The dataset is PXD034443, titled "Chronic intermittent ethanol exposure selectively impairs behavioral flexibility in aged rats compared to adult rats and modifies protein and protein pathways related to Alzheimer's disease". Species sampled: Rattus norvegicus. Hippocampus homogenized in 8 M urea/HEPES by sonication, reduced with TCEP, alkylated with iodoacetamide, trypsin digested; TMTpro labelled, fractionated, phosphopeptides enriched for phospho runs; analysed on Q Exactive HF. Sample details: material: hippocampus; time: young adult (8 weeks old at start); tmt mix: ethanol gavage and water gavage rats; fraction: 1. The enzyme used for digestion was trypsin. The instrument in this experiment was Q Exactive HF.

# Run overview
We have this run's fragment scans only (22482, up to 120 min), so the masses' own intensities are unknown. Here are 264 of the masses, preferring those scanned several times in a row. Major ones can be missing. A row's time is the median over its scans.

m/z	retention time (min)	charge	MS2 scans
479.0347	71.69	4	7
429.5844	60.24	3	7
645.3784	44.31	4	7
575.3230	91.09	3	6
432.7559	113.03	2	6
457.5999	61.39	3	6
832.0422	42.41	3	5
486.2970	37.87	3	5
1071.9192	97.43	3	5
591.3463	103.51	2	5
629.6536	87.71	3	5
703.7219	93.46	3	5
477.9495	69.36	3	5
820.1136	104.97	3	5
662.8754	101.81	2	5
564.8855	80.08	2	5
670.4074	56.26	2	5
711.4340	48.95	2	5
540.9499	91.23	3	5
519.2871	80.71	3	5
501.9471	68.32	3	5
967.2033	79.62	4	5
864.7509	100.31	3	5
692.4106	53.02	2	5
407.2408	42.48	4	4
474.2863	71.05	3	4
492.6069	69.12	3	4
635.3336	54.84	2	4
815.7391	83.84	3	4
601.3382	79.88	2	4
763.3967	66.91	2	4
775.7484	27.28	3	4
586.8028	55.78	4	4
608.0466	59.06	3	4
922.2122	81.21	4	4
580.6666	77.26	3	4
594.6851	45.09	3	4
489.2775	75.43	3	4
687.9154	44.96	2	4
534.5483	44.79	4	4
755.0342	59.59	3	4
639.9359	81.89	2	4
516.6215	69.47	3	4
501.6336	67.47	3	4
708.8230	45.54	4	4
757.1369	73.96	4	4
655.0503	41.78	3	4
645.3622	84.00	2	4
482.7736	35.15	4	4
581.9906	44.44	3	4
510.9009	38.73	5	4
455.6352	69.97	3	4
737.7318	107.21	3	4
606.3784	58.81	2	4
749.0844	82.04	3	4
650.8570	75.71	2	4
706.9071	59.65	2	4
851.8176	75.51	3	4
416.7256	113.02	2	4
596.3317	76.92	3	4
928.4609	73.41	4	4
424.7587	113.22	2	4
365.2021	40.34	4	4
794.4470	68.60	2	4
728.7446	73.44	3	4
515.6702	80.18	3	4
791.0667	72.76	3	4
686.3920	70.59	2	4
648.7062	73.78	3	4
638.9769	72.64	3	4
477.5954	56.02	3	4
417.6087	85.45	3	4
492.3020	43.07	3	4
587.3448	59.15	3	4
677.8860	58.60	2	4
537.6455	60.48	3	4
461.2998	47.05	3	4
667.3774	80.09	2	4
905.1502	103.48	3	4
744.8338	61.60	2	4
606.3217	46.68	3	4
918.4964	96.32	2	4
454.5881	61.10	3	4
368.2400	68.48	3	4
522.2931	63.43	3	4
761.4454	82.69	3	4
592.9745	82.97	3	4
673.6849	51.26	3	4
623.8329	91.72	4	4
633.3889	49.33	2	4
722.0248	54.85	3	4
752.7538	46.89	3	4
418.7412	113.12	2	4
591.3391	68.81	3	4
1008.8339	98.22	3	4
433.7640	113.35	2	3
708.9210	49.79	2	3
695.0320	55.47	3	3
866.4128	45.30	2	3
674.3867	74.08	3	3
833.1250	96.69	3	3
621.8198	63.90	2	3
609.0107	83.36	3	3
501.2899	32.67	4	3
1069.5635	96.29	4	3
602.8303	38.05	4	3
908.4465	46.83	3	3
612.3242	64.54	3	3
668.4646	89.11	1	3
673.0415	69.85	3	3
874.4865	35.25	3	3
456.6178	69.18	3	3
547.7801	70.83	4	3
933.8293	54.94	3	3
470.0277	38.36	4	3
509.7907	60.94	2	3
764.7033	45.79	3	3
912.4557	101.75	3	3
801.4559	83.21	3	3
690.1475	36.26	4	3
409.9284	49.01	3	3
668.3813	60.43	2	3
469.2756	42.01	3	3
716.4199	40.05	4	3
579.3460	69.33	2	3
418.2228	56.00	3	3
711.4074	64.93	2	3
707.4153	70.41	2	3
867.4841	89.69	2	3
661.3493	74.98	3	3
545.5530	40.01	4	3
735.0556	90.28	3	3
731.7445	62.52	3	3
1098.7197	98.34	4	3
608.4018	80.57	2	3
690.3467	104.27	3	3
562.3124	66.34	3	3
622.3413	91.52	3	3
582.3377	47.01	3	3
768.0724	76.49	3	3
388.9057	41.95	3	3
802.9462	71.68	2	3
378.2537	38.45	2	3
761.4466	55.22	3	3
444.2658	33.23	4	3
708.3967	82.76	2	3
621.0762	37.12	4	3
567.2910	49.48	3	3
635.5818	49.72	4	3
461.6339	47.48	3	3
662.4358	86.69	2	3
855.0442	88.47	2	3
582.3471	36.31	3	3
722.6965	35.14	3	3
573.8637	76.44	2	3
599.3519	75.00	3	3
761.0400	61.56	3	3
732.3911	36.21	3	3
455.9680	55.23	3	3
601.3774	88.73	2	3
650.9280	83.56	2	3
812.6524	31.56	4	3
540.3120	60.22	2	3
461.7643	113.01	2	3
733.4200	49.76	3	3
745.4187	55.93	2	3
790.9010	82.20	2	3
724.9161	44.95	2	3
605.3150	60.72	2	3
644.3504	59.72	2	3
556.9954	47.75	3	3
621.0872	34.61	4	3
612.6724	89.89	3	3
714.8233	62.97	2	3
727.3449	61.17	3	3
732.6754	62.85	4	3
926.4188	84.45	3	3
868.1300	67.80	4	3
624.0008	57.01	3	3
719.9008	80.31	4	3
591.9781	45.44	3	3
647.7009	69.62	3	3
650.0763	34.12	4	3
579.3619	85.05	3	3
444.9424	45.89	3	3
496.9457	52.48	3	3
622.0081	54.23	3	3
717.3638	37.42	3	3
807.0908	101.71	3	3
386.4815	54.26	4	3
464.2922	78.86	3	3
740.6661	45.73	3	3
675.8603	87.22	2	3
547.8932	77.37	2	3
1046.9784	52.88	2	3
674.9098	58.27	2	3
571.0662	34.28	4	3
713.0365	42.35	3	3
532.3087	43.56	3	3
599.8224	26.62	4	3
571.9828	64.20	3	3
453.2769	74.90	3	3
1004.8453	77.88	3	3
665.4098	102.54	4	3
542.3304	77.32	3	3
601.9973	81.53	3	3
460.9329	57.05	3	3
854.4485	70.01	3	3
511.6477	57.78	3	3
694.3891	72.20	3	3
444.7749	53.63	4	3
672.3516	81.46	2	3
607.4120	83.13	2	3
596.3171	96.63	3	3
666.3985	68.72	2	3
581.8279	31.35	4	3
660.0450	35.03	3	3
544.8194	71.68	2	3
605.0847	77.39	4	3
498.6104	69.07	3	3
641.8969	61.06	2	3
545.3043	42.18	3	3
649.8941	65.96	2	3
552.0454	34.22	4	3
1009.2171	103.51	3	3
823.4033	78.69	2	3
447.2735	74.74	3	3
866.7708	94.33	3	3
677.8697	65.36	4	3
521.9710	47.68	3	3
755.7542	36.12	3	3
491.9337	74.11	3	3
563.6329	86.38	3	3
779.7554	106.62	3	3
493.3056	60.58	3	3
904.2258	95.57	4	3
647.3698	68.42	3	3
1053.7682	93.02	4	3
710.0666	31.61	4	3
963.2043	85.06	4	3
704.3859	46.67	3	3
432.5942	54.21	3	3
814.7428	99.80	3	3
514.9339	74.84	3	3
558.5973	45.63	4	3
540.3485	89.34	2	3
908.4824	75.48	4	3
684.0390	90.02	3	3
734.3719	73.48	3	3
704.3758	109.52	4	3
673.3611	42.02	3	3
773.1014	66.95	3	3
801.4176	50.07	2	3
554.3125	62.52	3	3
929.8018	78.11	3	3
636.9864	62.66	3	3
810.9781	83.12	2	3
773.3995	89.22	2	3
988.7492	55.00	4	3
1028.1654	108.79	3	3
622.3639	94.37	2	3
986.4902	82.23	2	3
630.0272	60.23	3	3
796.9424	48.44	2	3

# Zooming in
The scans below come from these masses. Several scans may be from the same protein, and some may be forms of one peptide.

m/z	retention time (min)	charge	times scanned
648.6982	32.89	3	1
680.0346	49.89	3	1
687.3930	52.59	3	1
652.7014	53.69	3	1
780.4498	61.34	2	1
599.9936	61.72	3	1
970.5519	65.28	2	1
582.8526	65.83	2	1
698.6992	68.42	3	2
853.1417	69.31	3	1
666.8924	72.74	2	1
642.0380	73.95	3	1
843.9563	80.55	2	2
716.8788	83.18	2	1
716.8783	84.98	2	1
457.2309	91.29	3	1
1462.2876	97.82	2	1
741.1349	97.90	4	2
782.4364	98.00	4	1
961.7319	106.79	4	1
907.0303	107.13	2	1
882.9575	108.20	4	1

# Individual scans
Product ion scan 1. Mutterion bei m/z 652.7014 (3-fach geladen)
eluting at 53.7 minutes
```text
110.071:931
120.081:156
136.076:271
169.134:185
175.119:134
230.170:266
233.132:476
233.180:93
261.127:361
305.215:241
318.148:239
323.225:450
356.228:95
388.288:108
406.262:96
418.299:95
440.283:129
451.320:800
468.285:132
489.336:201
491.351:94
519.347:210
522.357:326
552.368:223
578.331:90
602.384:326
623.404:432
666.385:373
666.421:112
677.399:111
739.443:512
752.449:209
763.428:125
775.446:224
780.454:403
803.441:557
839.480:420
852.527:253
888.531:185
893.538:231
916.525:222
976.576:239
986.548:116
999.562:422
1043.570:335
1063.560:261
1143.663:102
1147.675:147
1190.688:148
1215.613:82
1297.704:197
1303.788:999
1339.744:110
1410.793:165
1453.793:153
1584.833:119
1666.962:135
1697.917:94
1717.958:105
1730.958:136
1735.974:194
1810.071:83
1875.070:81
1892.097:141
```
Possible sequences: {"[+304.2071]-TIM[+15.9949]HLM[+15.9949]INNTK[+304.2071]": "confident"}
Protein: Dynamin-1 (Dnm1, P21575) (or a close relative)
Fragment assignments:
m/z 110.07: Imm-H
m/z 305.22: intact tag
m/z 406.26: b1
m/z 451.32: y1
m/z 491.35: a2
m/z 519.35: b2
m/z 552.37: y2
m/z 602.38: b3-CH4SO
m/z 666.39: b3
m/z 739.44: b4-CH4SO
m/z 763.43: y4-NH3
m/z 775.45: a4
m/z 780.45: y4
m/z 803.44: b4
m/z 852.53: b5-CH4SO
m/z 888.53: a5
m/z 893.54: y5
m/z 916.53: b5
m/z 976.58: y6-CH4SO
m/z 999.56: b6-CH4SO
m/z 1063.56: b6

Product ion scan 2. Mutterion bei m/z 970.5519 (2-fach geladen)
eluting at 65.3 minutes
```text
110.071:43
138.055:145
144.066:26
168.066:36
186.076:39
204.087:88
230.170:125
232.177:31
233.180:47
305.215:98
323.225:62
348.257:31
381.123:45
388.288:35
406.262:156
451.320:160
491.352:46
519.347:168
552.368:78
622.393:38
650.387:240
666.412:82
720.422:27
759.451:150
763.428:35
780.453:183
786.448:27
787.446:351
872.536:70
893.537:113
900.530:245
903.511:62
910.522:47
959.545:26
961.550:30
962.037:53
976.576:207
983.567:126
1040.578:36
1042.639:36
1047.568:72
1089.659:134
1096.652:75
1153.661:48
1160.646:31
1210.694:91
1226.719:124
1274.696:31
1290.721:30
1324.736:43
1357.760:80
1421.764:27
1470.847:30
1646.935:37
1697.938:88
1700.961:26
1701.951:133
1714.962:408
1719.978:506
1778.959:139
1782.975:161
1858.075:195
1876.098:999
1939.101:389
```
Against scan 1, the neutral mass is about 15.99 Da lighter. Shared peaks include scan 1's b1, b2, y1, y2, y4 and y5. Shifted by that mass: scan 1's b3 to 650.39, b4 to 787.45, b5 to 900.53, b6 to 1047.57.
Possible sequences: {"[+304.2071]-TIMHLM[+15.9949]INNTK[+304.2071]": "confident"}
Protein: Dynamin-1 (Dnm1, P21575) (or a close relative)
Fragment assignments:
m/z 110.07: Imm-H
m/z 305.22: intact tag
m/z 406.26: b1
m/z 451.32: y1
m/z 491.35: a2
m/z 519.35: b2
m/z 552.37: y2
m/z 622.39: a3
m/z 650.39: b3
m/z 666.41: y3
m/z 759.45: a4
m/z 763.43: y4-NH3
m/z 780.45: y4
m/z 787.45: b4
m/z 872.54: a5
m/z 893.54: y5
m/z 900.53: b5
m/z 961.55: parent-H2O^2+
m/z 962.04: parent-NH3^2+
m/z 976.58: y6-CH4SO
m/z 983.57: b6-CH4SO
m/z 1040.58: y6
m/z 1047.57: b6
m/z 1089.66: y7-CH4SO
m/z 1096.65: b7-CH4SO
m/z 1153.66: y7
m/z 1160.65: b7
m/z 1210.69: b8-CH4SO
m/z 1226.72: y8-CH4SO
m/z 1274.70: b8
m/z 1290.72: y8
m/z 1324.74: b9-CH4SO
m/z 1357.76: y9-CH4SO
m/z 1421.76: y9
m/z 1470.85: y10-CH4SO

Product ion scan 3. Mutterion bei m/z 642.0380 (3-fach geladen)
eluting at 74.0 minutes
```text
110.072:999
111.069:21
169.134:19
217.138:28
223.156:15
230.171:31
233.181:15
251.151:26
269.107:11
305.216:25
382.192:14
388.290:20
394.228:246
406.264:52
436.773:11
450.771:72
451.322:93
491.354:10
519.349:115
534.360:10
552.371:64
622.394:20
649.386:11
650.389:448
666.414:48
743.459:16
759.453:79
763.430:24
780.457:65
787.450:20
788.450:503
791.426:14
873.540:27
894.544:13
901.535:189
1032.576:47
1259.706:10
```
Relative to scan 2, the neutral mass is about 16.00 Da lighter. The peaks in common include that scan's b1, b2, b3, b4, y1, y2, y3 and y4.
Possible sequences: {"[+304.2071]-TIMHLMINNTK[+304.2071]": "confident"}
Protein: Dynamin-1 (Dnm1, P21575) (or a close relative)
Fragment assignments:
m/z 110.07: Imm-H
m/z 223.16: int. HL-CO
m/z 251.15: int. HL
m/z 269.11: int. MH
m/z 305.22: intact tag
m/z 382.19: int. IMH
m/z 394.23: b4^2+
m/z 406.26: b1
m/z 450.77: b5^2+
m/z 451.32: y1
m/z 491.35: a2
m/z 519.35: b2
m/z 534.36: y2-H2O
m/z 552.37: y2
m/z 622.39: a3
m/z 649.39: y3-NH3
m/z 650.39: b3
m/z 666.41: y3
m/z 759.45: a4
m/z 763.43: y4-NH3
m/z 780.46: y4
m/z 787.45: b4

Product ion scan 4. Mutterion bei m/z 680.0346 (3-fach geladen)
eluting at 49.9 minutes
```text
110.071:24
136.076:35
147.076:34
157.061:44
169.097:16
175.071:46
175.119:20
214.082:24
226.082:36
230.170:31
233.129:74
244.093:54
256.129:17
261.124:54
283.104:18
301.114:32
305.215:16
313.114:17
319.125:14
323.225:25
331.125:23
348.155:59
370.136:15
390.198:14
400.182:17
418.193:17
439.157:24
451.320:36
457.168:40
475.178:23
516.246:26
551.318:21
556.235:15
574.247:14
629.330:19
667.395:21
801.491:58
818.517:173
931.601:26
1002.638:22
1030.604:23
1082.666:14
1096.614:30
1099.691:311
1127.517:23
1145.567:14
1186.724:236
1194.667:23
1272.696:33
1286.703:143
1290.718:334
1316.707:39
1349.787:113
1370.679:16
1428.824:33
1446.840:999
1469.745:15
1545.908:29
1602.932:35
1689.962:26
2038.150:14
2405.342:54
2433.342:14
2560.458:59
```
Possible sequences: {"SSSSSGVPYSPAIPNK[+304.2071]R": "confident"}
Protein: Exocyst complex component 7 (Exoc7, O54922)
Fragment assignments:
m/z 136.08: Imm-Y
m/z 147.08: a2
m/z 157.06: b2-H2O
m/z 169.10: int. PA
m/z 175.07: b2
m/z 175.12: y1
m/z 233.13: int. PY-CO
m/z 244.09: b3-H2O
m/z 256.13: int. SPA
m/z 261.12: int. PY
m/z 305.22: intact tag
m/z 319.13: int. SSSG
m/z 331.13: b4-H2O
m/z 348.16: int. PYS
m/z 475.18: b6-H2O
m/z 516.25: int. PYSPA
m/z 574.25: b7-H2O
m/z 629.33: int. PYSPAI
m/z 801.49: y4-NH3
m/z 818.52: y4
m/z 931.60: y5
m/z 1002.64: y6
m/z 1082.67: y7-NH3
m/z 1099.69: y7
m/z 1186.72: y8
m/z 1349.79: y9
m/z 1428.82: y10-H2O
m/z 1446.84: y10
m/z 1545.91: y11
m/z 1602.93: y12
m/z 1689.96: y13

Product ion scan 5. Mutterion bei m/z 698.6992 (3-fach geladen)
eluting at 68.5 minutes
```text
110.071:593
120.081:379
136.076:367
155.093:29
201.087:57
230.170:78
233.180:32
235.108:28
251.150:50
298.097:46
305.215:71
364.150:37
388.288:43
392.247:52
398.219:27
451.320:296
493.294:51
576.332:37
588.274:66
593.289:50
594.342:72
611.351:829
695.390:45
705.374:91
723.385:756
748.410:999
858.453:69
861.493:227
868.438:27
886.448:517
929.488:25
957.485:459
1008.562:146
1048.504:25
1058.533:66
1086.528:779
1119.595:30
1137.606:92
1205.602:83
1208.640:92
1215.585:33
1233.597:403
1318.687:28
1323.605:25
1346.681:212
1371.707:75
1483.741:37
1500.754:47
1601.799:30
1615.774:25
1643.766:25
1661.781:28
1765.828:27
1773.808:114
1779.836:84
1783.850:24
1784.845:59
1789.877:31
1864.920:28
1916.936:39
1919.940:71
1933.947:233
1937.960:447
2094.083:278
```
Possible sequences: {"[+304.2071]-STTEYAEFLHC[+57.0215]K[+304.2071]": "confident"}
Protein: Dynamin-1 (Dnm1, P21575)
Fragment assignments:
m/z 110.07: Imm-H
m/z 120.08: Imm-F
m/z 136.08: Imm-Y
m/z 201.09: int. AE
m/z 235.11: int. YA
m/z 251.15: int. LH
m/z 298.10: int. HC[+57.0215]
m/z 305.22: intact tag
m/z 364.15: int. EYA
m/z 392.25: b1
m/z 398.22: int. FLH
m/z 451.32: y1
m/z 493.29: b2
m/z 576.33: b3-H2O
m/z 594.34: b3
m/z 611.35: y2
m/z 695.39: a4
m/z 705.37: b4-H2O
m/z 723.39: b4
m/z 748.41: y3
m/z 858.45: a5
m/z 861.49: y4
m/z 868.44: b5-H2O
m/z 886.45: b5
m/z 929.49: a6
m/z 957.49: b6
m/z 1008.56: y5
m/z 1058.53: a7
m/z 1086.53: b7
m/z 1119.60: y6-H2O
m/z 1137.61: y6
m/z 1205.60: a8
m/z 1208.64: y7
m/z 1215.59: b8-H2O
m/z 1233.60: b8
m/z 1318.69: a9
m/z 1346.68: b9
m/z 1371.71: y8
m/z 1483.74: b10
m/z 1500.75: y9
m/z 1601.80: y10
m/z 1615.77: a11
m/z 1643.77: b11
m/z 2094.08: parent

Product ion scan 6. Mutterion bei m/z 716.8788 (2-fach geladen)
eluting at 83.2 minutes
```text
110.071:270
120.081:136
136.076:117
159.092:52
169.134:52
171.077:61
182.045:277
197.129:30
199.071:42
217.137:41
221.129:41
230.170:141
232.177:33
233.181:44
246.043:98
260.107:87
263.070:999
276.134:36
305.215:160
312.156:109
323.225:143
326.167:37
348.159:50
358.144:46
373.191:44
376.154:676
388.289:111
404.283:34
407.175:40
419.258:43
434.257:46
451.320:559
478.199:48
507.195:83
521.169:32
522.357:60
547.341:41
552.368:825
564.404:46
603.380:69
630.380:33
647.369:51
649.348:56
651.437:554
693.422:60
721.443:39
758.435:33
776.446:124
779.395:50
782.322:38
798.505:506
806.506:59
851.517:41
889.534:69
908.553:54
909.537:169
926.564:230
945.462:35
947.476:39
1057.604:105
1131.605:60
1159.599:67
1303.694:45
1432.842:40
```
Possible sequences: {"DM[+15.9949]LMQFVTK[+304.2071]": "confident"}
Protein: Dynamin-1 (Dnm1, P21575)
Fragment assignments:
m/z 120.08: Imm-F
m/z 199.07: b2-CH4SO
m/z 260.11: int. MQ
m/z 263.07: b2
m/z 276.13: int. QF
m/z 305.22: intact tag
m/z 312.16: b3-CH4SO
m/z 348.16: a3
m/z 358.14: b3-H2O
m/z 373.19: int. LMQ
m/z 376.15: b3
m/z 407.18: int. MQF
m/z 451.32: y1
m/z 507.20: b4
m/z 552.37: y2
m/z 651.44: y3
m/z 782.32: b6
m/z 798.51: y4
m/z 908.55: y5-H2O
m/z 909.54: y5-NH3
m/z 926.56: y5
m/z 1057.60: y6

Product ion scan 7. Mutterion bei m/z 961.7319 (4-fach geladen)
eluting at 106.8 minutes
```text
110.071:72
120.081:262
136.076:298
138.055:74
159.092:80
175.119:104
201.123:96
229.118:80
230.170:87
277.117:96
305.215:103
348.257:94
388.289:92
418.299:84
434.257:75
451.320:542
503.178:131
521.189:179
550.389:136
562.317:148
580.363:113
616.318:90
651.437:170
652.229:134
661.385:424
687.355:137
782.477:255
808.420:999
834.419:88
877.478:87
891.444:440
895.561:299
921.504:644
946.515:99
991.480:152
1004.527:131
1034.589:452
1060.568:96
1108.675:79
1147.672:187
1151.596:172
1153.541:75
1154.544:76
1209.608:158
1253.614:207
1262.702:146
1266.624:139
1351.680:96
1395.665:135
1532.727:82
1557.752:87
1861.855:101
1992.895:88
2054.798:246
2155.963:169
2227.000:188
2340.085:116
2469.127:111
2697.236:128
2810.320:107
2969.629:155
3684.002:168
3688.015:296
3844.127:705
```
Possible sequences: {"[+304.2071]-EQVM[+15.9949]LLIDIELAYMNTNHEDFIGFANAQQR": "confident"}
Protein: Dynamin-1 (Dnm1, P21575)
Fragment assignments:
m/z 110.07: Imm-H
m/z 120.08: Imm-F
m/z 136.08: Imm-Y
m/z 175.12: y1
m/z 201.12: int. ID-CO
m/z 229.12: int. ID
m/z 305.22: intact tag
m/z 434.26: b1
m/z 562.32: b2
m/z 616.32: y5
m/z 661.39: b3
m/z 687.36: y6
m/z 808.42: b4
m/z 834.42: y7
m/z 891.44: y8
m/z 921.50: b5
m/z 1004.53: y9
m/z 1034.59: b6
m/z 1147.67: b7
m/z 1151.60: y10
m/z 1262.70: b8
m/z 1266.62: y11
m/z 1395.67: y12
m/z 1532.73: y13
m/z 1861.86: y16
m/z 1992.90: y17
m/z 2155.96: y18
m/z 2227.00: y19
m/z 2340.09: y20
m/z 2469.13: y21
m/z 2697.24: y23
m/z 2810.32: y24

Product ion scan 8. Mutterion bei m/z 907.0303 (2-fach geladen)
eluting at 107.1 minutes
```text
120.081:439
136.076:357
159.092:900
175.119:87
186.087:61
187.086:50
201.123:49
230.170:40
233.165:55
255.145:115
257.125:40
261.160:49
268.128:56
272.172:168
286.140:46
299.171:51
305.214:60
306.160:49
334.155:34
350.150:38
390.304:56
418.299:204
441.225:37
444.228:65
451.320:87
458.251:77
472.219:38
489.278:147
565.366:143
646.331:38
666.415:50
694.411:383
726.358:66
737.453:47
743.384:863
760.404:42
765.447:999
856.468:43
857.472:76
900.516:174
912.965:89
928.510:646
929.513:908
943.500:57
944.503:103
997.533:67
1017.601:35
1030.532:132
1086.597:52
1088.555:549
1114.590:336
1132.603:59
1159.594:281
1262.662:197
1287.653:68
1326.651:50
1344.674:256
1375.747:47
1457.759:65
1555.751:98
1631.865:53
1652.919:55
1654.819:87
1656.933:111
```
Possible sequences: {"[+304.2071]-TFIGIFLIDGVTGR": "possible"}
Protein: ER membrane protein complex subunit 1 (Emc1, A0A8I5ZYA8), if the peptide is right
Fragment assignments:
m/z 120.08: Imm-F
m/z 175.12: y1
m/z 305.21: intact tag
m/z 489.28: y5
m/z 666.42: b3

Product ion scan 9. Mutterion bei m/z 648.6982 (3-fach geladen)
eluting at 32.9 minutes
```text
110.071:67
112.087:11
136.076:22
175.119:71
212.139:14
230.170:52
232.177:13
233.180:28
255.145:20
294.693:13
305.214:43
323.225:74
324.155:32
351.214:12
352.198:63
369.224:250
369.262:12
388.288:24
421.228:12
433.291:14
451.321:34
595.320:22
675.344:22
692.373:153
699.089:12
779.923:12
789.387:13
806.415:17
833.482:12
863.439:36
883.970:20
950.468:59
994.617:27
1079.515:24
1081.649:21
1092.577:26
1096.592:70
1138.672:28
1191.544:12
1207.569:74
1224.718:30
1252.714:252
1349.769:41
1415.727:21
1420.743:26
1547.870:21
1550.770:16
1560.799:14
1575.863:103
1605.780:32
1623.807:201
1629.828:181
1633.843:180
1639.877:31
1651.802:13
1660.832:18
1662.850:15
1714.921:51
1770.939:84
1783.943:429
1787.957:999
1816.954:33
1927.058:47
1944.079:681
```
Possible sequences: {"[+304.2071]-K[+304.2071]QESGNPPEPPR": "confident"}
Protein: Serine/threonine-protein kinase Nek3 (Nek3, D3ZCU1)
Fragment assignments:
m/z 112.09: Imm-R-NH3
m/z 175.12: y1
m/z 255.15: y2-NH3
m/z 305.21: intact tag
m/z 324.16: int. PPE
m/z 351.21: y3-H2O
m/z 352.20: y3-NH3
m/z 369.22: y3
m/z 369.26: b1^2+
m/z 433.29: b2^2+
m/z 595.32: y5
m/z 675.34: y6-NH3
m/z 692.37: y6
m/z 779.92: b9-NH3^2+
m/z 789.39: y7-NH3
m/z 806.42: y7
m/z 863.44: y8
m/z 950.47: y9
m/z 994.62: b3
m/z 1079.52: y10
m/z 1081.65: b4
m/z 1138.67: b5
m/z 1207.57: y11
m/z 1224.72: a6
m/z 1252.71: b6
m/z 1349.77: b7
m/z 1547.87: a9
m/z 1575.86: b9
m/z 1944.08: parent

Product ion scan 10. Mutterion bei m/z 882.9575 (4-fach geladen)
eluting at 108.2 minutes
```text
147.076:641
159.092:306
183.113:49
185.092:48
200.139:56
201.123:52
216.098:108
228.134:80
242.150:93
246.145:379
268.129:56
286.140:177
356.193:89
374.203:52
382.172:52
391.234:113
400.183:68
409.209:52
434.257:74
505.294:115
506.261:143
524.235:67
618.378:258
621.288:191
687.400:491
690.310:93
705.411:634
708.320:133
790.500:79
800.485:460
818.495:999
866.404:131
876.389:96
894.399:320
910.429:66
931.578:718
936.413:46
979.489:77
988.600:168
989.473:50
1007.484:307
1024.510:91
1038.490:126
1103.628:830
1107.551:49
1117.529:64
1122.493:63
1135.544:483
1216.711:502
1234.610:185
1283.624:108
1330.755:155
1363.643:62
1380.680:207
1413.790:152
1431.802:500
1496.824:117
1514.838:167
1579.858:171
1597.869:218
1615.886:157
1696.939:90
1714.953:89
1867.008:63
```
Possible sequences: {"[+304.2071]-EALSIIGDINTTTVSTPMPPPVDDSWLQVQ": "confident"}
Protein: Dynamin-1 (Dnm1, P21575)
Fragment assignments:
m/z 147.08: y1
m/z 159.09: Imm-W
m/z 183.11: int. LS-H2O
m/z 201.12: int. LS
m/z 216.10: int. NT
m/z 228.13: y2-H2O
m/z 242.15: int. LQ
m/z 246.15: y2
m/z 286.14: int. IGD
m/z 356.19: y3-H2O
m/z 374.20: y3
m/z 391.23: int. PPPV
m/z 400.18: int. GDIN
m/z 409.21: int. PPVD
m/z 434.26: b1
m/z 505.29: b2
m/z 506.26: int. PPPVD
m/z 524.24: int. PPVDD
m/z 618.38: b3
m/z 621.29: int. PPPVDD
m/z 687.40: b4-H2O
m/z 705.41: b4
m/z 790.50: a5
m/z 800.49: b5-H2O
m/z 818.50: b5
m/z 931.58: b6
m/z 988.60: b7
m/z 1103.63: b8
m/z 1216.71: b9
m/z 1283.62: y11
m/z 1330.76: b10
m/z 1363.64: y12-NH3
m/z 1380.68: y12
m/z 1413.79: b11-H2O
m/z 1431.80: b11
m/z 1514.84: b12-H2O
m/z 1615.89: b13-H2O
m/z 1714.95: b14-H2O

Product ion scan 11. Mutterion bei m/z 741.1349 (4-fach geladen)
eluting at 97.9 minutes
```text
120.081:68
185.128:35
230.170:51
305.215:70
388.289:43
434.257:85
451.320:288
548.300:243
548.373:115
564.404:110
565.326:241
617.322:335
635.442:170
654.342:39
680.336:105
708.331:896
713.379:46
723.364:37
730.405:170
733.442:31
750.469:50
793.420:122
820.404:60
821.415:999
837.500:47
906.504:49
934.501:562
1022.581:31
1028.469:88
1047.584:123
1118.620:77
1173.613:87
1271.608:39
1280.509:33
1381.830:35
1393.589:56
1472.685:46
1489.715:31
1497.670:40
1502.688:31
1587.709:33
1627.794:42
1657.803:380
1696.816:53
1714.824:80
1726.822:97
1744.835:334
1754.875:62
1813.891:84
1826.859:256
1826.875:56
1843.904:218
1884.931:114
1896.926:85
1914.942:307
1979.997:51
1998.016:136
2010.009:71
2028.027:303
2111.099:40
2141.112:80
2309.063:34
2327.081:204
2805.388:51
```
Possible sequences: {"[+304.2071]-ENC[+57.0215]LILAVSPANSDLANSDALK[+304.2071] with a calcium ion in place of two protons (+37.947 Da) (unlocalised)": "probable"}
Protein: Dynamin-1 (Dnm1, P21575)
Fragment assignments:
m/z 185.13: int. LA
m/z 305.22: intact tag
m/z 434.26: b1
m/z 451.32: y1
m/z 548.30: b2
m/z 564.40: y2
m/z 635.44: y3
m/z 680.34: a3
m/z 708.33: b3
m/z 733.44: y4-NH3
m/z 750.47: y4
m/z 793.42: a4
m/z 820.40: y13-H2O^2+
m/z 821.42: b4
m/z 837.50: y5
m/z 906.50: a5
m/z 934.50: b5
m/z 1022.58: y7
m/z 1047.58: b6
m/z 1118.62: b7
m/z 1271.61: y9-NH3
m/z 1472.69: y11-NH3
m/z 1489.72: y11
m/z 1657.80: y13
m/z 1726.82: y14-H2O
m/z 1744.84: y14
m/z 1826.86: b14
m/z 1826.88: y15-NH3
m/z 1843.90: y15
m/z 1896.93: y16-H2O
m/z 1914.94: y16
m/z 2010.01: y17-H2O
m/z 2028.03: y17
m/z 2141.11: y18
m/z 2309.06: b19-H2O
m/z 2327.08: b19

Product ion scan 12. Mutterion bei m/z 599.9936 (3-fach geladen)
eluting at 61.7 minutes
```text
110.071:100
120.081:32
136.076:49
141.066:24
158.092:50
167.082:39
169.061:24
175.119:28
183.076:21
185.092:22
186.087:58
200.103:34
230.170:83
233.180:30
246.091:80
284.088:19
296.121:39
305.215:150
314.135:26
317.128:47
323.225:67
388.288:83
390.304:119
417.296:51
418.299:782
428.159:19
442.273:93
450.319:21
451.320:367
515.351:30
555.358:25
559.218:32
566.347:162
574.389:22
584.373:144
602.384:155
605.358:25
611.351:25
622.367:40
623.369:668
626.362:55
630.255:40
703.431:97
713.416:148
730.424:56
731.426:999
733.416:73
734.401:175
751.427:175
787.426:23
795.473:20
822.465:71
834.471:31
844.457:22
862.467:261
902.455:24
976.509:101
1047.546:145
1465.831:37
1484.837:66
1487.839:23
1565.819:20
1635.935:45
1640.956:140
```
Possible sequences: {"[+304.2071]-LPSEMNAQGDK[+304.2071]": "confident"}
Protein: Testin (Tes, Q2LAP6)
Fragment assignments:
m/z 158.09: int. NA-CO
m/z 167.08: int. PS-H2O
m/z 185.09: int. PS
m/z 186.09: int. NA
m/z 200.10: int. AQ
m/z 246.09: int. MN
m/z 305.22: intact tag
m/z 314.14: int. PSE
m/z 317.13: int. MNA
m/z 390.30: a1
m/z 418.30: b1
m/z 451.32: y1
m/z 515.35: b2
m/z 559.22: int. PSEMN
m/z 566.35: y2
m/z 574.39: a3
m/z 584.37: b3-H2O
m/z 602.38: b3
m/z 605.36: y3-H2O
m/z 623.37: y3
m/z 630.26: int. PSEMNA
m/z 703.43: a4
m/z 713.42: b4-H2O
m/z 731.43: b4
m/z 733.42: y4-H2O
m/z 734.40: y4-NH3
m/z 751.43: y4
m/z 822.47: y5
m/z 834.47: a5
m/z 844.46: b5-H2O
m/z 862.47: b5
m/z 976.51: b6
m/z 1047.55: b7

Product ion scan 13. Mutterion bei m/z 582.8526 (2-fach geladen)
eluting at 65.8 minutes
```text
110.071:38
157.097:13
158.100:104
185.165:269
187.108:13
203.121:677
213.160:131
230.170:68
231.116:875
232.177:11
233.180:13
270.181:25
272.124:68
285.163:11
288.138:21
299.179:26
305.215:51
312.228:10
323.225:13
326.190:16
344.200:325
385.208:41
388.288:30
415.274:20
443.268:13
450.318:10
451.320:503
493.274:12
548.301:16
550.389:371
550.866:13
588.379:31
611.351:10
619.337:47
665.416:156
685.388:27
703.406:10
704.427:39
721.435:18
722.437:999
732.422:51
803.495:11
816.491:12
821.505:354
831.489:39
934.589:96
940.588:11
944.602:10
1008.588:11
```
Possible sequences: {"MVLVGDVK[+304.2071]": "confident"}
Protein: Ribose-phosphate pyrophosphokinase 1 (Prps1, P60892) (or a close relative)
Fragment assignments:
m/z 157.10: int. VG
m/z 185.17: int. VL-CO
m/z 203.12: a2
m/z 213.16: int. VL
m/z 231.12: b2
m/z 270.18: int. LVG
m/z 272.12: int. VGD
m/z 305.22: intact tag
m/z 312.23: int. VLV
m/z 326.19: b3-H2O
m/z 344.20: b3
m/z 385.21: int. LVGD
m/z 415.27: a4
m/z 443.27: b4
m/z 451.32: y1
m/z 550.39: y2
m/z 665.42: y3
m/z 704.43: y4-H2O
m/z 722.44: y4
m/z 803.50: y5-H2O
m/z 821.51: y5
m/z 934.59: y6

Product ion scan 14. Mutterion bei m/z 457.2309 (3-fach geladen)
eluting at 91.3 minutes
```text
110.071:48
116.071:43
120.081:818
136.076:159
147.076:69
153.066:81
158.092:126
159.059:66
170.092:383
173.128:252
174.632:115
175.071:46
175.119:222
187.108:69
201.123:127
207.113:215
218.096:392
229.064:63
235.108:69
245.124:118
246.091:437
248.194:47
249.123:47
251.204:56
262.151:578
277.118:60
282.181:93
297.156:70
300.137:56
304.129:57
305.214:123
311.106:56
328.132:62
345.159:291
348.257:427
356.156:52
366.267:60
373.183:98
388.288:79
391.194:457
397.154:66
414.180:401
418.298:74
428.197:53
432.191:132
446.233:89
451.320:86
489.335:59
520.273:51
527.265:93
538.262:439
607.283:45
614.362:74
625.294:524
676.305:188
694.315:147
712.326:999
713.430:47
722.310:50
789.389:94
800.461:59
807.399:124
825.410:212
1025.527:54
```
Possible sequences: {"NMVSILSSFESR": "confident"}
Protein: Exocyst complex component 7 (Exoc7, O54922)
Fragment assignments:
m/z 120.08: Imm-F
m/z 147.08: int. SS-CO
m/z 158.09: y1-NH3
m/z 173.13: int. SI-CO
m/z 175.07: int. SS
m/z 175.12: y1
m/z 187.11: int. VS
m/z 201.12: int. SI
m/z 207.11: int. SF-CO
m/z 218.10: a2
m/z 229.06: b2-NH3
m/z 235.11: int. SF
m/z 245.12: y2-NH3
m/z 246.09: b2
m/z 249.12: int. FE-CO
m/z 262.15: y2
m/z 277.12: int. FE
m/z 328.13: b3-NH3
m/z 345.16: b3
m/z 373.18: y3-H2O
m/z 391.19: y3
m/z 414.18: b4-H2O
m/z 432.19: b4
m/z 527.27: b5-H2O
m/z 538.26: y4
m/z 607.28: y5-H2O
m/z 625.29: y5
m/z 694.32: y6-H2O
m/z 712.33: y6
m/z 807.40: y7-H2O
m/z 825.41: y7
m/z 1025.53: y9

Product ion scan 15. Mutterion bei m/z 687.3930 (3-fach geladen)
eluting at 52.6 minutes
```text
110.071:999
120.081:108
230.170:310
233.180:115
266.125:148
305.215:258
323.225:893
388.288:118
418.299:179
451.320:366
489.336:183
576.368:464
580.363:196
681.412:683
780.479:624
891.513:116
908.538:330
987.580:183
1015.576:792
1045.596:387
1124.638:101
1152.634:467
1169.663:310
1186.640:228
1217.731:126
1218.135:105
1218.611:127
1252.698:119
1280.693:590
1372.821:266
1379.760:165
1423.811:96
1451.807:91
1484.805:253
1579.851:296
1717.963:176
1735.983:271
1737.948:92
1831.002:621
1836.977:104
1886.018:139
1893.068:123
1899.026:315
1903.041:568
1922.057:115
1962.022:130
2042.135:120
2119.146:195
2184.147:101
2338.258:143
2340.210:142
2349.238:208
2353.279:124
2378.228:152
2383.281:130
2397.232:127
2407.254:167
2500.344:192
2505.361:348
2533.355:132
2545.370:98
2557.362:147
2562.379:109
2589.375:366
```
Possible sequences: {"[+304.2071]-LASPGEGVHQVTEK[+304.2071]": "confident"}
Protein: Human immunodeficiency virus type I enhancer-binding protein 2 homolog (Hivep2, Q00900)
Fragment assignments:
m/z 110.07: Imm-H
m/z 266.13: int. HQ
m/z 305.22: intact tag
m/z 418.30: b1
m/z 451.32: y1
m/z 489.34: b2
m/z 576.37: b3
m/z 580.36: y2
m/z 681.41: y3
m/z 780.48: y4
m/z 891.51: y5-NH3
m/z 908.54: y5
m/z 987.58: a8
m/z 1015.58: b8
m/z 1045.60: y6
m/z 1124.64: a9
m/z 1152.63: b9
m/z 1252.70: a10
m/z 1280.69: b10
m/z 1379.76: b11
m/z 1484.81: y11

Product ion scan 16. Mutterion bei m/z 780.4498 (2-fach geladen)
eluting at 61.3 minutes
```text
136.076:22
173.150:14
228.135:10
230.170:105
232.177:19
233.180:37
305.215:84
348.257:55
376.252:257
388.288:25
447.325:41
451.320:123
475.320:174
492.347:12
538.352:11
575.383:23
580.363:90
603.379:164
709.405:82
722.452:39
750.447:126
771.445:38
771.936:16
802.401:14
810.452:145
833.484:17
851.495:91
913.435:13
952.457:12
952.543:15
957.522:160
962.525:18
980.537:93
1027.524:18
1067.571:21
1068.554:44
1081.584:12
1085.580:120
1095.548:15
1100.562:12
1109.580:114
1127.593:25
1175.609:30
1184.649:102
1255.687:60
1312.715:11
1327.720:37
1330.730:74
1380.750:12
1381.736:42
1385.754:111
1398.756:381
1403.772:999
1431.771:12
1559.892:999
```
Possible sequences: {"[+304.2071]-AVQFTEEK[+304.2071]": "confident"}
Protein: Endophilin-B2 (Sh3glb2, Q5PPJ9) (or a close relative)
Fragment assignments:
m/z 305.22: intact tag
m/z 348.26: a1
m/z 376.25: b1
m/z 447.33: a2
m/z 451.32: y1
m/z 475.32: b2
m/z 575.38: a3
m/z 580.36: y2
m/z 603.38: b3
m/z 709.41: y3
m/z 722.45: a4
m/z 750.45: b4
m/z 771.45: parent-H2O^2+
m/z 771.94: parent-NH3^2+
m/z 810.45: y4
m/z 833.48: b5-H2O
m/z 851.50: b5
m/z 952.54: a6
m/z 957.52: y5
m/z 962.53: b6-H2O
m/z 980.54: b6
m/z 1067.57: y6-H2O
m/z 1068.55: y6-NH3
m/z 1081.58: a7
m/z 1085.58: y6
m/z 1109.58: b7
m/z 1184.65: y7
m/z 1559.89: parent

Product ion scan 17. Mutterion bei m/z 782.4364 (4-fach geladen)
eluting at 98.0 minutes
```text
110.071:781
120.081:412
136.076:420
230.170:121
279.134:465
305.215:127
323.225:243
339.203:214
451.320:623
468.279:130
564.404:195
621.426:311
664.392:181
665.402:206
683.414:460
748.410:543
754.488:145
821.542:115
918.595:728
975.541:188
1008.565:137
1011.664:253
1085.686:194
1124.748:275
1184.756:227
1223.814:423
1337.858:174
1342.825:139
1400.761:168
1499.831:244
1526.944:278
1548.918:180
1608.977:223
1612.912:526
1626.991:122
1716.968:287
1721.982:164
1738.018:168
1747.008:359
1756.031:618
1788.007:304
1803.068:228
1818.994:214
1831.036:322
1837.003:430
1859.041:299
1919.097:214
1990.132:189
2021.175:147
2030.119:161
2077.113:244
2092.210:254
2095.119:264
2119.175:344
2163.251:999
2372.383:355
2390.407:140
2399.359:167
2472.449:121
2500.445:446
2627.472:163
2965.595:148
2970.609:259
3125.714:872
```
Relative to scan 5, the neutral mass is about 1032.64 Da heavier. Shared peaks include scan 5's y1, y3 and y5. Shifted by that mass: scan 5's b3 to 1626.99 (b12 here), b4 to 1756.03 (b13 here), b5 to 1919.10 (b14 here), b6 to 1990.13 (b15 here), b7 to 2119.18 (b16 here).
Possible sequences: {"[+304.2071]-RPLVLQLVNSTTEYAEFLHC[+57.0215]K[+304.2071]": "confident"}
Protein: Dynamin-1 (Dnm1, P21575)
Fragment assignments:
m/z 110.07: Imm-H
m/z 120.08: Imm-F
m/z 136.08: Imm-Y
m/z 305.22: intact tag
m/z 451.32: y1
m/z 748.41: y3
m/z 1008.57: y5
m/z 1011.66: b6
m/z 1124.75: b7
m/z 1223.81: b8
m/z 1337.86: b9
m/z 1608.98: b12-H2O
m/z 1626.99: b12
m/z 1738.02: b13-H2O
m/z 1756.03: b13
m/z 1919.10: b14
m/z 1990.13: b15
m/z 2119.18: b16

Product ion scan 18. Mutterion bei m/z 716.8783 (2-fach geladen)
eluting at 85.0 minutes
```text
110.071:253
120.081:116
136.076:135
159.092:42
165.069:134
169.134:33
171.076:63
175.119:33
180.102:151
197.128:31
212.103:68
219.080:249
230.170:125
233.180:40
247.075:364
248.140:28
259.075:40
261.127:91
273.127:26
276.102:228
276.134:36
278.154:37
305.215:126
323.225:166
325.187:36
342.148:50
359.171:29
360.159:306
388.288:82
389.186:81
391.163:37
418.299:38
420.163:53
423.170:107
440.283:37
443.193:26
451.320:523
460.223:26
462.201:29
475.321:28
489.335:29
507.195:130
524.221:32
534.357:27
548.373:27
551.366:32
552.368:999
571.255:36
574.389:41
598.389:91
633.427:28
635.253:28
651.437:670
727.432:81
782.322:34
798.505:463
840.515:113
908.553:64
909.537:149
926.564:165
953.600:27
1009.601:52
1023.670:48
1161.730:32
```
The same precursor as scan 6, but 2 min later. A modification may sit on another residue here, which would move the fragments between the two sites. Shared peaks include that scan's b4, b6, y1, y2, y3, y4 and y5.
Possible sequences: {"DMLM[+15.9949]QFVTK[+304.2071]": "confident"}
Protein: Dynamin-1 (Dnm1, P21575)
Fragment assignments:
m/z 120.08: Imm-F
m/z 219.08: a2
m/z 247.08: b2
m/z 248.14: int. QF-CO
m/z 261.13: int. LM[+15.9949]
m/z 276.10: int. M[+15.9949]Q
m/z 276.13: int. QF
m/z 305.22: intact tag
m/z 342.15: b3-H2O
m/z 360.16: b3
m/z 389.19: int. LM[+15.9949]Q
m/z 423.17: int. M[+15.9949]QF
m/z 443.19: b4-CH4SO
m/z 451.32: y1
m/z 507.20: b4
m/z 534.36: y2-H2O
m/z 552.37: y2
m/z 571.26: b5-CH4SO
m/z 633.43: y3-H2O
m/z 635.25: b5
m/z 651.44: y3
m/z 782.32: b6
m/z 798.51: y4
m/z 908.55: y5-H2O
m/z 909.54: y5-NH3
m/z 926.56: y5
m/z 1009.60: y6-CH4SO

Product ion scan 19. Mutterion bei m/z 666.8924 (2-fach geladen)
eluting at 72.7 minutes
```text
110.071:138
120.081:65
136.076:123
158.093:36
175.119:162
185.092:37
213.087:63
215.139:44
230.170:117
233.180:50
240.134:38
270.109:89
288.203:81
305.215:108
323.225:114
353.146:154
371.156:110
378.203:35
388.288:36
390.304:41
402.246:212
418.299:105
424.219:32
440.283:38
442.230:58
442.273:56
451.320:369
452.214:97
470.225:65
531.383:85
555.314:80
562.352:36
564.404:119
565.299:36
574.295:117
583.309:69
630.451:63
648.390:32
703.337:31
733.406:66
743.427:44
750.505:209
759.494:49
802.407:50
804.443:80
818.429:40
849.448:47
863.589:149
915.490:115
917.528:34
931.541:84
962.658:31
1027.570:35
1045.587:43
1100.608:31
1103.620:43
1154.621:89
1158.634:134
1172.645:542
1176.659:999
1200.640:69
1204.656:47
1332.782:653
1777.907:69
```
Possible sequences: {"[+304.2071]-LLVEGDNLR": "confident"}
Protein: DNA-directed RNA polymerase subunit (Polr3a, A0ABK0KWI8)
Fragment assignments:
m/z 158.09: y1-NH3
m/z 175.12: y1
m/z 288.20: y2
m/z 305.22: intact tag
m/z 390.30: a1
m/z 402.25: y3
m/z 418.30: b1
m/z 531.38: b2
m/z 574.30: y5
m/z 630.45: b3
m/z 703.34: y6
m/z 759.49: b4
m/z 802.41: y7
m/z 915.49: y8
m/z 931.54: b6
m/z 1027.57: b7-H2O
m/z 1045.59: b7
m/z 1332.78: parent

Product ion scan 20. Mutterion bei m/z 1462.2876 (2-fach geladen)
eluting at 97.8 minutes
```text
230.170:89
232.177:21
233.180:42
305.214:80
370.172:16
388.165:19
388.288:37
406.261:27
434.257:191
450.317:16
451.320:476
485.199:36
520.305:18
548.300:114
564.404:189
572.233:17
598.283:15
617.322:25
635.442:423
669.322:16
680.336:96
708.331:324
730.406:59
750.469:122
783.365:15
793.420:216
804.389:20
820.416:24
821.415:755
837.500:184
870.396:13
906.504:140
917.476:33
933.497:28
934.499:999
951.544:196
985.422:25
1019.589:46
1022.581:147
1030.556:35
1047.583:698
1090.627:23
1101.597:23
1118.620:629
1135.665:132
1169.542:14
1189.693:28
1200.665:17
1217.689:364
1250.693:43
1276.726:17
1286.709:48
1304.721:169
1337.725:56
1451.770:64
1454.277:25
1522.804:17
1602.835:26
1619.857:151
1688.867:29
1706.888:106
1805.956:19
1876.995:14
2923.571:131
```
Compared with scan 11, this peptide measures about 37.95 Da lighter. Shared peaks include that scan's b6, b7, y1, y2, y3, y4, y5 and y7. Moved by the same mass: scan 11's y11 to 1451.77, y13 to 1619.86, y14 to 1706.89, y15 to 1805.96, y16 to 1877.00.
Possible sequences: {"[+304.2071]-ENC[+57.0215]LILAVSPANSDLANSDALK[+304.2071]": "confident"}
Protein: Dynamin-1 (Dnm1, P21575)
Fragment assignments:
m/z 305.21: intact tag
m/z 370.17: int. SPAN
m/z 388.17: int. NC[+57.0215]L
m/z 406.26: a1
m/z 434.26: b1
m/z 451.32: y1
m/z 485.20: int. PANSD
m/z 520.31: a2
m/z 548.30: b2
m/z 564.40: y2
m/z 598.28: int. PANSDL
m/z 635.44: y3
m/z 680.34: a3
m/z 708.33: b3
m/z 750.47: y4
m/z 793.42: a4
m/z 804.39: b4-NH3
m/z 821.42: b4
m/z 837.50: y5
m/z 906.50: a5
m/z 917.48: b5-NH3
m/z 934.50: b5
m/z 951.54: y6
m/z 1019.59: a6
m/z 1022.58: y7
m/z 1030.56: b6-NH3
m/z 1047.58: b6
m/z 1090.63: a7
m/z 1101.60: b7-NH3
m/z 1118.62: b7
m/z 1135.67: y8
m/z 1189.69: a8
m/z 1200.67: b8-NH3
m/z 1217.69: b8
m/z 1250.69: y9
m/z 1276.73: a9
m/z 1286.71: b9-H2O
m/z 1304.72: b9
m/z 1337.73: y10
m/z 1451.77: y11
m/z 1522.80: y12
m/z 1602.84: y13-NH3
m/z 1619.86: y13
m/z 1688.87: y14-H2O
m/z 1706.89: y14
m/z 1805.96: y15
m/z 1877.00: y16
m/z 2923.57: parent

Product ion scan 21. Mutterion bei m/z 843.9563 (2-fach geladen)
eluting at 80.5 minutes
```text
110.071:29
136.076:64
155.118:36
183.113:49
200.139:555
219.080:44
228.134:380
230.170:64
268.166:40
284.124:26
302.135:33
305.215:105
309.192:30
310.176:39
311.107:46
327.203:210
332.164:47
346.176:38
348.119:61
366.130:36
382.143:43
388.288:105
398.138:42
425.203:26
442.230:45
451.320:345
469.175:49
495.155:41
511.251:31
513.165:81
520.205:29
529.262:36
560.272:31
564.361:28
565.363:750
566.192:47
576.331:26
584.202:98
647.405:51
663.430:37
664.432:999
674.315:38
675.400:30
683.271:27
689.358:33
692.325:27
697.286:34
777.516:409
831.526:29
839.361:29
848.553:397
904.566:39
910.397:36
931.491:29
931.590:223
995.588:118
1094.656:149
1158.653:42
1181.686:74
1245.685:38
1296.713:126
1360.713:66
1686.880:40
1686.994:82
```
Possible sequences: {"NLVDSYM[+15.9949]AIVNK[+304.2071]": "confident"}
Protein: Dynamin-1 (Dnm1, P21575)
Fragment assignments:
m/z 136.08: Imm-Y
m/z 200.14: a2
m/z 219.08: int. M[+15.9949]A
m/z 228.13: b2
m/z 284.12: int. VDS-H2O
m/z 302.14: int. VDS
m/z 305.22: intact tag
m/z 309.19: b3-H2O
m/z 310.18: b3-NH3
m/z 311.11: int. YM[+15.9949]
m/z 327.20: b3
m/z 332.16: int. M[+15.9949]AI
m/z 348.12: int. DSY-H2O
m/z 366.13: int. DSY
m/z 382.14: int. YM[+15.9949]A
m/z 398.14: int. SYM[+15.9949]
m/z 425.20: b4-NH3
m/z 442.23: b4
m/z 451.32: y1
m/z 469.18: int. SYM[+15.9949]A
m/z 511.25: b5-H2O
m/z 513.17: int. DSYM[+15.9949]
m/z 529.26: b5
m/z 565.36: y2
m/z 647.41: y3-NH3
m/z 664.43: y3
m/z 674.32: b6-H2O
m/z 692.33: b6
m/z 777.52: y4
m/z 831.53: y5-NH3
m/z 839.36: b7
m/z 848.55: y5
m/z 910.40: b8
m/z 931.59: y6-CH4SO
m/z 995.59: y6
m/z 1094.66: y7-CH4SO
m/z 1158.65: y7
m/z 1181.69: y8-CH4SO
m/z 1245.69: y8
m/z 1296.71: y9-CH4SO
m/z 1360.71: y9

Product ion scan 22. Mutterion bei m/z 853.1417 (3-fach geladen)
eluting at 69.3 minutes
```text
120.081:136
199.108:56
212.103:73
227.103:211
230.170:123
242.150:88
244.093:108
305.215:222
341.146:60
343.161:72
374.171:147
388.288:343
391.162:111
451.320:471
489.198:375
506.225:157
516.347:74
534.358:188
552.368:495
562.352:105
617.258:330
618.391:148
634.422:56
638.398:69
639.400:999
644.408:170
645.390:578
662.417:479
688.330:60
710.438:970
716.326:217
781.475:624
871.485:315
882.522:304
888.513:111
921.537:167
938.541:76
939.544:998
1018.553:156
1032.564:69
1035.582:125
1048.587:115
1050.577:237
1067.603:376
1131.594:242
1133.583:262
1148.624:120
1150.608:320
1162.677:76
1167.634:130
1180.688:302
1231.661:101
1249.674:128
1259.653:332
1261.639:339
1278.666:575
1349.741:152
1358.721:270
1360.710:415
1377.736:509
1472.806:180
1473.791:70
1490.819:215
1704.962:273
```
Possible sequences: {"QTK[+304.2071]PEFDQVLQGTAASTK[+304.2071]": "confident"}
Protein: Exocyst complex component 7 (Exoc7, O54922)
Fragment assignments:
m/z 120.08: Imm-F
m/z 199.11: int. PE-CO
m/z 212.10: b2-H2O
m/z 227.10: int. PE
m/z 242.15: int. LQ
m/z 244.09: int. DQ
m/z 305.22: intact tag
m/z 343.16: int. DQV
m/z 374.17: int. PEF
m/z 391.16: int. FDQ
m/z 451.32: y1
m/z 489.20: int. PEFD
m/z 534.36: y2-H2O
m/z 552.37: y2
m/z 617.26: int. PEFDQ
m/z 634.42: a3
m/z 639.40: y3
m/z 644.41: b3-H2O
m/z 645.39: b3-NH3
m/z 662.42: b3
m/z 710.44: y4
m/z 716.33: int. PEFDQV
m/z 781.48: y5
m/z 871.49: b5-NH3
m/z 882.52: y6
m/z 888.51: b5
m/z 921.54: y7-H2O
m/z 939.54: y7
m/z 1018.55: b6-NH3
m/z 1035.58: b6
m/z 1050.58: y8-NH3
m/z 1067.60: y8
m/z 1133.58: b7-NH3
m/z 1150.61: b7
m/z 1162.68: y9-H2O
m/z 1180.69: y9
m/z 1261.64: b8-NH3
m/z 1278.67: b8
m/z 1349.74: a9
m/z 1360.71: b9-NH3
m/z 1377.74: b9
m/z 1472.81: b10-H2O
m/z 1473.79: b10-NH3
m/z 1490.82: b10

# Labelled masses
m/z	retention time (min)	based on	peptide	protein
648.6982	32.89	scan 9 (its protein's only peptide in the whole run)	[+304.2071]-K[+304.2071]QESGNPPEPPR	Nek3 (rests on one peptide)
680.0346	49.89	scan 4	SSSSSGVPYSPAIPNK[+304.2071]R	Exoc7
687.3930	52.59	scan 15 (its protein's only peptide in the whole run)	[+304.2071]-LASPGEGVHQVTEK[+304.2071]	Hivep2 (rests on one peptide)
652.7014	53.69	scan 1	[+304.2071]-TIM[+15.9949]HLM[+15.9949]INNTK[+304.2071]	Dnm1 (or a close relative)
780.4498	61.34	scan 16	[+304.2071]-AVQFTEEK[+304.2071]	Sh3glb2 (or a close relative)
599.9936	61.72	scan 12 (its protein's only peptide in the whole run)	[+304.2071]-LPSEMNAQGDK[+304.2071]	Tes (rests on one peptide)
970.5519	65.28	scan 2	[+304.2071]-TIMHLM[+15.9949]INNTK[+304.2071]	Dnm1 (or a close relative)
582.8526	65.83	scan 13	MVLVGDVK[+304.2071]	Prps1 (or a close relative)
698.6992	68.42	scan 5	[+304.2071]-STTEYAEFLHC[+57.0215]K[+304.2071]	Dnm1
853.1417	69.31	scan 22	QTK[+304.2071]PEFDQVLQGTAASTK[+304.2071]	Exoc7
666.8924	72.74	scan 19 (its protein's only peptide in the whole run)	[+304.2071]-LLVEGDNLR	Polr3a (rests on one peptide)
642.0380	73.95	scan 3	[+304.2071]-TIMHLMINNTK[+304.2071]	Dnm1 (or a close relative)
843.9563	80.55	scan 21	NLVDSYM[+15.9949]AIVNK[+304.2071]	Dnm1
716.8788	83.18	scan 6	DM[+15.9949]LMQFVTK[+304.2071]	Dnm1
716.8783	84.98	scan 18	DMLM[+15.9949]QFVTK[+304.2071]	Dnm1
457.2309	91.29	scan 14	NMVSILSSFESR	Exoc7
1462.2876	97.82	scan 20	[+304.2071]-ENC[+57.0215]LILAVSPANSDLANSDALK[+304.2071]	Dnm1
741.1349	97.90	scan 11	[+304.2071]-ENC[+57.0215]LILAVSPANSDLANSDALK[+304.2071] and a calcium ion in place of two protons (+37.947 Da), position not fixed by the fragments	Dnm1
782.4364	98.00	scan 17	[+304.2071]-RPLVLQLVNSTTEYAEFLHC[+57.0215]K[+304.2071]	Dnm1
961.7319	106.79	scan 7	[+304.2071]-EQVM[+15.9949]LLIDIELAYMNTNHEDFIGFANAQQR	Dnm1
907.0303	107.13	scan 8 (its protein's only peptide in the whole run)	[+304.2071]-TFIGIFLIDGVTGR (uncertain)	Emc1, if the peptide is right (rests on one peptide)
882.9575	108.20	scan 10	[+304.2071]-EALSIIGDINTTTVSTPMPPPVDDSWLQVQ	Dnm1

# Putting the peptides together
- Scans 1, 2, 3, 5, 6, 7, 10, 11, 17, 18, 20 and 21: 8 peptides of Dynamin-1 (Dnm1, P21575). These scans cover residues 67-87, 158-188, 473-502, 664-675, 684-694 and 737-766 of its 864 residues. 1 of the peptides could also come from a close relative.
- Scans 4, 14 and 22: 3 peptides of Exocyst complex component 7 (Exoc7, O54922). These scans cover residues 41-52, 241-257 and 359-376 of its 653 residues.